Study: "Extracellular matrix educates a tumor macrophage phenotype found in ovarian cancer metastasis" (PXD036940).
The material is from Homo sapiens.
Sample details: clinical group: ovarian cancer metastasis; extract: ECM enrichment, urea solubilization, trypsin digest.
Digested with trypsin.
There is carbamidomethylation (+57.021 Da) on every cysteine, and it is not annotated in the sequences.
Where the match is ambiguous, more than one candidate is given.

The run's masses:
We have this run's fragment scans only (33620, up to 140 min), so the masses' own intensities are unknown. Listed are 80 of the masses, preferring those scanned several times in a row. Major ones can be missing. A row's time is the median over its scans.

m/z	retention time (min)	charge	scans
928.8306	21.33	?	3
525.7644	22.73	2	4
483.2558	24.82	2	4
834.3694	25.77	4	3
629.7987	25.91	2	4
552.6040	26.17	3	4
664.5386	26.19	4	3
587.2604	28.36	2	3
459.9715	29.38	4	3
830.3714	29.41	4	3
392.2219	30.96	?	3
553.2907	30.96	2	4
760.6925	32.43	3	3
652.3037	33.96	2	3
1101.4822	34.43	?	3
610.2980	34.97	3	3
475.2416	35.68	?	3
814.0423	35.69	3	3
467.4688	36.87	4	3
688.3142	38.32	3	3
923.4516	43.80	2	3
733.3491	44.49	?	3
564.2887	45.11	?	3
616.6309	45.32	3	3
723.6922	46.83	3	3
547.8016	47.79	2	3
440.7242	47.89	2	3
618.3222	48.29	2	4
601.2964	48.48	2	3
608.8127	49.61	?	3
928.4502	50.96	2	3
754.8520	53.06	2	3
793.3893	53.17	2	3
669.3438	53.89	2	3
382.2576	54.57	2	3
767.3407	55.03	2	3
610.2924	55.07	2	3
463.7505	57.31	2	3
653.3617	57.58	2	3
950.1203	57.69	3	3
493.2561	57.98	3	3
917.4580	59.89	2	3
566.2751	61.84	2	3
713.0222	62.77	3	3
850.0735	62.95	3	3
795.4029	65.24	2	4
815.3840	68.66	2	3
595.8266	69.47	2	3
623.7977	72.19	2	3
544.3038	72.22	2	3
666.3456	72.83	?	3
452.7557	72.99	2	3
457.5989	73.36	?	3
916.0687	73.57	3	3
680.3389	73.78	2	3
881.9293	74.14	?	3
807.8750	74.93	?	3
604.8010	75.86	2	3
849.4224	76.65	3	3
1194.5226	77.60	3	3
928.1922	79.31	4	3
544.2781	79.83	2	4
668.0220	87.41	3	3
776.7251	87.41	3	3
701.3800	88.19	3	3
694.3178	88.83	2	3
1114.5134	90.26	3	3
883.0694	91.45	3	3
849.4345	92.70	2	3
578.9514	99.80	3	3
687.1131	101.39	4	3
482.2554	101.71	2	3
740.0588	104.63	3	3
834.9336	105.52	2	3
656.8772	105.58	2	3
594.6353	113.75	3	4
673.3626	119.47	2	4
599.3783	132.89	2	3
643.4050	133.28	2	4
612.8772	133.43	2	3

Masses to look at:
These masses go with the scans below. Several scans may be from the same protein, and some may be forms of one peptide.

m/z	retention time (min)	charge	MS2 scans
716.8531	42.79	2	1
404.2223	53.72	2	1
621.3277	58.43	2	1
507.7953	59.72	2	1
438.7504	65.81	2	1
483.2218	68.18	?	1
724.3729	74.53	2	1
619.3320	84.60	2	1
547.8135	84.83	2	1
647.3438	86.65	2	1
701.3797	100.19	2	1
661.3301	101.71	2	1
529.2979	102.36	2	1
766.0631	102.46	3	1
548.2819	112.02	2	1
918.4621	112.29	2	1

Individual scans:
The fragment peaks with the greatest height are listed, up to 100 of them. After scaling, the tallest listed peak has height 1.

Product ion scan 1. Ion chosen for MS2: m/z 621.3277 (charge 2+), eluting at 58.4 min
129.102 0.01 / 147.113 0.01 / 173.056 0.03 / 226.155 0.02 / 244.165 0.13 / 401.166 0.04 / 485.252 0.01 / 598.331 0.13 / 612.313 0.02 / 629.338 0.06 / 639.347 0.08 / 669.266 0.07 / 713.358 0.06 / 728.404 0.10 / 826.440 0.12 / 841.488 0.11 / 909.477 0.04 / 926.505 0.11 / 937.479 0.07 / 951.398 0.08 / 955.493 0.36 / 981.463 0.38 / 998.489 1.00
Suggested sequence: [Carbamyl]-EIDLVNRDPK
Posterior probability: 85%
Alternative assignments: other (15%)
Interpreted peaks: 147.113 = y1 | 244.165 = y2 | 629.338 = y5 | 728.404 = y6 | 841.488 = y7 | 173.056 = b1 | 401.166 = b3 | 998.489 = b8 | 129.102 = y1-H2O | 226.155 = y2-H2O | 981.463 = b8-NH3

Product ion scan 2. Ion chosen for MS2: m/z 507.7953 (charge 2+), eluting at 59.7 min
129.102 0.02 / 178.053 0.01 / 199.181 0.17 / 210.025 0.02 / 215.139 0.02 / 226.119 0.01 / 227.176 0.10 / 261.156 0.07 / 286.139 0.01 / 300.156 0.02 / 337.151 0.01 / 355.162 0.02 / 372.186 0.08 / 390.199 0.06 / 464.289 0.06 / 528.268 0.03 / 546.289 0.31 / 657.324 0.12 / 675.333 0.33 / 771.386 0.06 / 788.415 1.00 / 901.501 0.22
Suggested sequence: LLLEGVENK
Posterior probability: 99%
Interpreted peaks: 261.156 = y2 | 390.199 = y3 | 546.289 = y5 | 675.333 = y6 | 788.415 = y7 | 901.501 = y8 | 227.176 = b2 | 129.102 = y1-H2O | 372.186 = y3-H2O | 657.324 = y6-H2O | 771.386 = y7-NH3 | 199.181 = a2 | 286.139 = internal-EGV | 300.156 = internal-LEG

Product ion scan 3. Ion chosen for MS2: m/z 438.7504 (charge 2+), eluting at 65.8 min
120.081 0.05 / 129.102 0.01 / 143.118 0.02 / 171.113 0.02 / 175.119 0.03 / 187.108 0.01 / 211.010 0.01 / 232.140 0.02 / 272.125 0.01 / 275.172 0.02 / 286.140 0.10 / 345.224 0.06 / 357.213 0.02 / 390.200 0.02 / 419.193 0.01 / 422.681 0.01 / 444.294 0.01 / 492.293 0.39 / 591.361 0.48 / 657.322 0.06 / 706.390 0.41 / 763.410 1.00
Suggested sequence: LGDVFIGR
Posterior probability: 99%
Interpreted peaks: 175.119 = y1 | 232.140 = y2 | 345.224 = y3 | 492.293 = y4 | 591.361 = y5 | 706.390 = y6 | 763.410 = y7 | 171.113 = b2 | 286.140 = b3 | 143.118 = a2 | 272.125 = internal-GDV | 419.193 = internal-GDVF | 120.081 = imm F

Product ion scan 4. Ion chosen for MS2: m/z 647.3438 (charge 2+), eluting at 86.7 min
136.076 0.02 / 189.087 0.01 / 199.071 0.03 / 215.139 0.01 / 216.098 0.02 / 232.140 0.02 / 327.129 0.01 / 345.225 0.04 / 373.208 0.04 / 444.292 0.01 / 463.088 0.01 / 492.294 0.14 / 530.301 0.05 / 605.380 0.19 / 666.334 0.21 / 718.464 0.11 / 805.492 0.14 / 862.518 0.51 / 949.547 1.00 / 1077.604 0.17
Suggested sequence: DTQSGSLLFIGR
Posterior probability: 99%
Interpreted peaks: 232.140 = y2 | 345.225 = y3 | 492.294 = y4 | 605.380 = y5 | 718.464 = y6 | 805.492 = y7 | 862.518 = y8 | 949.547 = y9 | 1077.604 = y10 | 530.301 = y10-H2O²⁺ | 199.071 = b2-H2O | 327.129 = b3-H2O | 189.087 = a2 | 216.098 = internal-QS

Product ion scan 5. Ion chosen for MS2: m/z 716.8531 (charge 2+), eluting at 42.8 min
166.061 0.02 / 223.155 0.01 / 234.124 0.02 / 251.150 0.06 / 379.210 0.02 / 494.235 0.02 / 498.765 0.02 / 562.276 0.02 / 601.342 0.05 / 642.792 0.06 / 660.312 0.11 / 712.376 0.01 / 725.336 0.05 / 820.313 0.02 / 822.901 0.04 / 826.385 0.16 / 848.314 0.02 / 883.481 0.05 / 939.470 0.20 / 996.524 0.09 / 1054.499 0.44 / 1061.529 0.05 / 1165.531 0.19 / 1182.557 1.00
Suggested sequence: IHQN[Deamidated]ITYQVCR
Posterior probability: 99%
Interpreted peaks: 562.276 = y4 | 725.336 = y5 | 826.385 = y6 | 939.470 = y7 | 1054.499 = y8 | 1182.557 = y9 | 660.312 = y10²⁺ | 251.150 = b2 | 379.210 = b3 | 494.235 = b4 | 1165.531 = y9-NH3 | 223.155 = a2

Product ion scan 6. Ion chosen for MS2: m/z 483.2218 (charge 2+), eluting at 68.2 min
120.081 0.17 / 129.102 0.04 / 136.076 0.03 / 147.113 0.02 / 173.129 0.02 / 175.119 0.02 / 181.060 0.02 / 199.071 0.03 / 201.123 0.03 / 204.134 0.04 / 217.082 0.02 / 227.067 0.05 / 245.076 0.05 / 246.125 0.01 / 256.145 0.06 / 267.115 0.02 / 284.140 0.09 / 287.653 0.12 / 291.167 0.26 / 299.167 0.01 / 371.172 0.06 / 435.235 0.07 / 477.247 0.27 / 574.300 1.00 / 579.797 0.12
Suggested sequence: EDFPWSGK
Posterior probability: 99%
Interpreted peaks: 147.113 = y1 | 204.134 = y2 | 291.167 = y3 | 477.247 = y4 | 574.300 = y5 | 287.653 = y5²⁺ | 245.076 = b2 | 129.102 = y1-H2O | 227.067 = b2-H2O | 217.082 = a2 | 256.145 = internal-PW-CO | 284.140 = internal-PW | 371.172 = internal-PWS | 120.081 = imm F

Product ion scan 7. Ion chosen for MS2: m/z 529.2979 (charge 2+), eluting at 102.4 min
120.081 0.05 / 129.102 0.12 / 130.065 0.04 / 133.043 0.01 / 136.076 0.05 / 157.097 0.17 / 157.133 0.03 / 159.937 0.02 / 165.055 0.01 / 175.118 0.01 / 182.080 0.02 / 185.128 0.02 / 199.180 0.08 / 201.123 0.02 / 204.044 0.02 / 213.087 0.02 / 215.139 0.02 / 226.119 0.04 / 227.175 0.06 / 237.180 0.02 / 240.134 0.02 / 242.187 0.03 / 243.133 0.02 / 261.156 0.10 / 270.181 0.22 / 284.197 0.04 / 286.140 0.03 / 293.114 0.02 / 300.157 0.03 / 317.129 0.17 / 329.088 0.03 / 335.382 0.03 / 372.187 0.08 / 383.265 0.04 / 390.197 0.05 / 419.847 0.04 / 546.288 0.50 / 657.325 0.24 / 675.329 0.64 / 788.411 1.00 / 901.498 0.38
Compared with scan 2, the neutral mass is about 43.01 Da heavier. Shared peaks include that scan's y2, y3, y5, y6, y7 and y8. Shifted by that mass: scan 2's b2 to 270.181.
Suggested sequence: [Carbamyl]-LLLEGVENK
Posterior probability: 90%
Interpreted peaks: 261.156 = y2 | 390.197 = y3 | 546.288 = y5 | 675.329 = y6 | 788.411 = y7 | 901.498 = y8 | 157.097 = b1 | 270.181 = b2 | 383.265 = b3 | 372.187 = y3-H2O | 657.325 = y6-H2O | 129.102 = a1 | 242.187 = a2 | 199.180 = internal-LL-CO | 215.139 = internal-LE-CO | 227.175 = internal-LL | 243.133 = internal-LE | 286.140 = internal-EGV | 300.157 = internal-LEG

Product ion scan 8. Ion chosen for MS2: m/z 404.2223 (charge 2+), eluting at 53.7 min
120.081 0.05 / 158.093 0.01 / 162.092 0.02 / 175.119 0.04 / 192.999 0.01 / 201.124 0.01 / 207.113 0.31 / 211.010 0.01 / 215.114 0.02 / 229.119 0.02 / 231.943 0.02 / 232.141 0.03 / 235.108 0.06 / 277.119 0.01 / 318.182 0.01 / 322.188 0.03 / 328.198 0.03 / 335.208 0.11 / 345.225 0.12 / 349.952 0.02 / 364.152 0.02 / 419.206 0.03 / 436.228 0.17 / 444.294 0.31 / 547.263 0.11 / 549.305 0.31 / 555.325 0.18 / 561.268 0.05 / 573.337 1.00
Suggested sequence: SFEVIGR
Posterior probability: 99%
Interpreted peaks: 175.119 = y1 | 232.141 = y2 | 345.225 = y3 | 444.294 = y4 | 573.337 = y5 | 235.108 = b2 | 364.152 = b3 | 158.093 = y1-NH3 | 215.114 = y2-NH3 | 328.198 = y3-NH3 | 555.325 = y5-H2O | 207.113 = a2 | 201.124 = internal-EV-CO | 229.119 = internal-EV | 277.119 = internal-FE | 120.081 = imm F

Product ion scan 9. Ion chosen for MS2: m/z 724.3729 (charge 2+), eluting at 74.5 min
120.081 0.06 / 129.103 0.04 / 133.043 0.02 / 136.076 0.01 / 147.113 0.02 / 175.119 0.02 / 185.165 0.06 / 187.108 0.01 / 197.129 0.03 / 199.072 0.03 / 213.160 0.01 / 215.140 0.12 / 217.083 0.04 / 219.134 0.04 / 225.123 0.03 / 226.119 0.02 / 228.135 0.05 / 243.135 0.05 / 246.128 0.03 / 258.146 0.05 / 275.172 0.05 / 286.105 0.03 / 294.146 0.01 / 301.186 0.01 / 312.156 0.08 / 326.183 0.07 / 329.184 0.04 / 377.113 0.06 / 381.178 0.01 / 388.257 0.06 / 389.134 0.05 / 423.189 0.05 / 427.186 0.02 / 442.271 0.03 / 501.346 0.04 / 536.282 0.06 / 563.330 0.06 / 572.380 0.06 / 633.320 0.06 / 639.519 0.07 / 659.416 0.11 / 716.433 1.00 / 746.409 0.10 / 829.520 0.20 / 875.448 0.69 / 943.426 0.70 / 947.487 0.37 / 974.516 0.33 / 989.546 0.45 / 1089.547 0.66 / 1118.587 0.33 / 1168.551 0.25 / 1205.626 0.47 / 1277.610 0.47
Suggested sequence: ELSECIGSALIQK
Posterior probability: 99%
Interpreted peaks: 147.113 = y1 | 275.172 = y2 | 388.257 = y3 | 501.346 = y4 | 572.380 = y5 | 659.416 = y6 | 716.433 = y7 | 829.520 = y8 | 989.546 = y9 | 1118.587 = y10 | 1205.626 = y11 | 243.135 = b2 | 129.103 = y1-H2O | 258.146 = y2-NH3 | 225.123 = b2-H2O | 312.156 = b3-H2O | 215.140 = a2 | 199.072 = internal-SE-H2O | 217.083 = internal-SE | 329.184 = internal-IGSA | 377.113 = internal-SEC | 133.043 = imm C(cam)

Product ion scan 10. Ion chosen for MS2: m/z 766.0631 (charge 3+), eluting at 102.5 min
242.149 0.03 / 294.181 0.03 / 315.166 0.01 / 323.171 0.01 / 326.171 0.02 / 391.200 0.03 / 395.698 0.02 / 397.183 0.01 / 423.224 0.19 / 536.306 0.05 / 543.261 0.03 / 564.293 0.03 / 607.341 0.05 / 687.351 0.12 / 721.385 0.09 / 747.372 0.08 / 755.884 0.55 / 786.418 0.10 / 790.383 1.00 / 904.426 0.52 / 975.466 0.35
Suggested sequence: VAAMSNLVPPVELANPENQFR
Posterior probability: 90%
Interpreted peaks: 564.293 = y4 | 790.383 = y6 | 395.698 = y6²⁺ | 904.426 = y7 | 975.466 = y8 | 755.884 = y13²⁺ | 242.149 = b3 | 687.351 = b7 | 786.418 = b8 | 747.372 = y13-NH3²⁺ | 294.181 = internal-VPP | 315.166 = internal-SNL | 326.171 = internal-PVE | 423.224 = internal-PPVE | 536.306 = internal-PPVEL | 607.341 = internal-PPVELA

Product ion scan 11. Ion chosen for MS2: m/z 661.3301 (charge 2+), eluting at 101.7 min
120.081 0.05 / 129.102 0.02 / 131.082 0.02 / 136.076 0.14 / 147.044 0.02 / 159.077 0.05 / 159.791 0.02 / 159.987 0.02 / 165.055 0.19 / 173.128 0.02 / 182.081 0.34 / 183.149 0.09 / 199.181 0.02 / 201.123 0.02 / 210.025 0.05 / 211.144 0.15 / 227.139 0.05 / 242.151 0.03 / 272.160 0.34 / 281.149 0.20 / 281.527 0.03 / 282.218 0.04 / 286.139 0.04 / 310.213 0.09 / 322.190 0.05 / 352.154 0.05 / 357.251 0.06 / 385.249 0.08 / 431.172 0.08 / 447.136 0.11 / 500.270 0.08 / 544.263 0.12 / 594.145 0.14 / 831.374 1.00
Suggested sequence: SALLDSDEPLVY
Posterior probability: 99%
Interpreted peaks: 182.081 = y1 | 281.149 = y2 | 159.077 = b2 | 272.160 = b3 | 385.249 = b4 | 500.270 = b5 | 831.374 = b8 | 131.082 = a2 | 357.251 = a4 | 183.149 = internal-PL-CO | 211.144 = internal-PL | 310.213 = internal-PLV | 447.136 = internal-DSDE | 136.076 = imm Y

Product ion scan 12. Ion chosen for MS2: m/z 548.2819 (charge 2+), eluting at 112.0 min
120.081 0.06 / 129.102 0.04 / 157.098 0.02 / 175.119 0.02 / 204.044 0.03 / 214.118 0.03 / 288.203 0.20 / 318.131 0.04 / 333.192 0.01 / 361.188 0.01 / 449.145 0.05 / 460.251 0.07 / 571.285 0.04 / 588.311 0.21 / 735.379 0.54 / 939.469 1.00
Suggested sequence: [Carbamyl]-IGFFQGDIR
Posterior probability: 85%
Alternative assignments: other (15%)
Interpreted peaks: 175.119 = y1 | 288.203 = y2 | 460.251 = y4 | 588.311 = y5 | 735.379 = y6 | 939.469 = y8 | 157.098 = b1 | 214.118 = b2 | 361.188 = b3 | 571.285 = y5-NH3 | 129.102 = a1 | 333.192 = a3 | 120.081 = imm F

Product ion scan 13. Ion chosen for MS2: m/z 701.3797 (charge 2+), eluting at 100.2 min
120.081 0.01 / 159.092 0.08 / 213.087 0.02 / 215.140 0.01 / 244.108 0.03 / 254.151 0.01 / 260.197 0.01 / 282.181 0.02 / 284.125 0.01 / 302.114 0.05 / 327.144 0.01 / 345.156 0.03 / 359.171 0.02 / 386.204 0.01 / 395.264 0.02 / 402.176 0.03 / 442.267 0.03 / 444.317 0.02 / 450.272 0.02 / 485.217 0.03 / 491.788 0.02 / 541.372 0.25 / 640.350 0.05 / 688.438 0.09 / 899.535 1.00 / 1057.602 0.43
Suggested sequence: TGWGTPNFPALLK
Posterior probability: 99%
Interpreted peaks: 260.197 = y2 | 444.317 = y4 | 541.372 = y5 | 688.438 = y6 | 899.535 = y8 | 450.272 = y8²⁺ | 1057.602 = y10 | 345.156 = b3 | 402.176 = b4 | 491.788 = y9-H2O²⁺ | 327.144 = b3-H2O | 485.217 = b5-H2O | 244.108 = internal-GW | 282.181 = internal-PAL | 359.171 = internal-PNF | 395.264 = internal-PALL | 640.350 = internal-PNFPAL | 120.081 = imm F | 159.092 = imm W

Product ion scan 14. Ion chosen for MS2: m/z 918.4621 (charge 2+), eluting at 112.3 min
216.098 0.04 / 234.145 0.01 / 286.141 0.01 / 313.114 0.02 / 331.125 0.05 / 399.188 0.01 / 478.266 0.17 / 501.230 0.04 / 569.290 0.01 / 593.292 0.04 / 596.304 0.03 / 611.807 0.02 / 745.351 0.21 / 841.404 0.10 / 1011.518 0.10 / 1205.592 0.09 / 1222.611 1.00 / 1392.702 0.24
Suggested sequence: NTDIGLPNGLTFDPFSK
Posterior probability: 99%
Interpreted peaks: 234.145 = y2 | 478.266 = y4 | 593.292 = y5 | 841.404 = y7 | 1011.518 = y9 | 1222.611 = y11 | 611.807 = y11²⁺ | 1392.702 = y13 | 216.098 = b2 | 331.125 = b3 | 501.230 = b5 | 1205.592 = y11-NH3 | 313.114 = b3-H2O | 596.304 = b6-H2O | 286.141 = internal-DIG

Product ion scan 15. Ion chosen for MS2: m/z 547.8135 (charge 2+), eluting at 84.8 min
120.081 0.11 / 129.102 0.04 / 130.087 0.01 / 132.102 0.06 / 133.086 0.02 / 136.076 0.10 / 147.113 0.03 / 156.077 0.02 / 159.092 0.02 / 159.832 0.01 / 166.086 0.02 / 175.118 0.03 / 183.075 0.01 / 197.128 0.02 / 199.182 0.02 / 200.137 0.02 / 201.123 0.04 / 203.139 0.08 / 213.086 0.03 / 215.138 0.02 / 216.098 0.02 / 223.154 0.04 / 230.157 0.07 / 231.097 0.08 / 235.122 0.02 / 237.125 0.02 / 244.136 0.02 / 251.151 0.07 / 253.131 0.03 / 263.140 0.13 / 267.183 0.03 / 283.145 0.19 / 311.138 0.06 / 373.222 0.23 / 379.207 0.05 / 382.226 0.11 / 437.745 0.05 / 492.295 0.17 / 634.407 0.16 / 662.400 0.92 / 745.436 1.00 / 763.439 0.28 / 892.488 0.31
Suggested sequence: HLAGLGLTEAI
Posterior probability: 99%
Interpreted peaks: 132.102 = y1 | 203.139 = y2 | 251.151 = b2 | 379.207 = b4 | 492.295 = b5 | 662.400 = b7 | 763.439 = b8 | 382.226 = b8²⁺ | 892.488 = b9 | 745.436 = b8-H2O | 373.222 = b8-H2O²⁺ | 437.745 = b9-H2O²⁺ | 223.154 = a2 | 634.407 = a7 | 197.128 = internal-LT-H2O | 213.086 = internal-TE-H2O | 215.138 = internal-LT | 231.097 = internal-TE

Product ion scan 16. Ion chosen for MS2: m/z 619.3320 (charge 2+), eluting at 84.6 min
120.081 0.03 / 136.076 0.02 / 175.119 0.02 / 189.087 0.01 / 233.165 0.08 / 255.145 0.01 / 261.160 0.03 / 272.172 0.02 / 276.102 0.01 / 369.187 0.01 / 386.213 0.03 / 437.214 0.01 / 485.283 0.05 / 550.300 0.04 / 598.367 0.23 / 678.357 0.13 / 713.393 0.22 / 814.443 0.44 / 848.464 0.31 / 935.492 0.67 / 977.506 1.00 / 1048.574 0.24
Suggested sequence: LFYTDLVNPR
Posterior probability: 99%
Interpreted peaks: 175.119 = y1 | 272.172 = y2 | 386.213 = y3 | 485.283 = y4 | 598.367 = y5 | 713.393 = y6 | 814.443 = y7 | 977.506 = y8 | 261.160 = b2 | 255.145 = y2-NH3 | 369.187 = y3-NH3 | 233.165 = a2 | 120.081 = imm F | 136.076 = imm Y

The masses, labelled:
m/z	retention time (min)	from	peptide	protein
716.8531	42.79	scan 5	IHQN[Deamidated]ITYQVCR	NID2
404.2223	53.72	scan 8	SFEVIGR	ADH1B (or a close relative)
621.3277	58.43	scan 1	[Carbamyl]-EIDLVNRDPK	CAV1 (or a close relative)
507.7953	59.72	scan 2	LLLEGVENK	ACSL1
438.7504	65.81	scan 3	LGDVFIGR	CTSD
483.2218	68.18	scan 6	EDFPWSGK	RECQL
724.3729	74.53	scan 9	ELSECIGSALIQK	ACSL1
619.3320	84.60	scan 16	LFYTDLVNPR	NID2
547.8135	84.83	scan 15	HLAGLGLTEAI	SERPINH1
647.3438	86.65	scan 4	DTQSGSLLFIGR	SERPINH1
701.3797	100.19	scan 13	TGWGTPNFPALLK	TPP1
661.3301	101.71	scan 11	SALLDSDEPLVY	ACSL1
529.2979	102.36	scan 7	[Carbamyl]-LLLEGVENK	ACSL1
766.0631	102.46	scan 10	VAAMSNLVPPVELANPENQFR	GNAS
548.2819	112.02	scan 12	[Carbamyl]-IGFFQGDIR	ACSL1
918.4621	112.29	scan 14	NTDIGLPNGLTFDPFSK	NID2

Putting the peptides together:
- Scans 2, 7, 9, 11 and 12: 4 peptides of Long-chain-fatty-acid--CoA ligase 1 (ACSL1, P33121). These scans cover residues 73-84, 128-140, 208-216 and 341-349 of its 698 residues.
- Scans 4 and 15: 2 peptides of Serpin H1 (SERPINH1, P50454). These scans cover residues 320-330 and 394-405 of its 418 residues.
- Scans 5, 14 and 16: 3 peptides of Nidogen-2 (NID2, Q14112). These scans cover residues 700-710, 1223-1232 and 1270-1286 of its 1375 residues.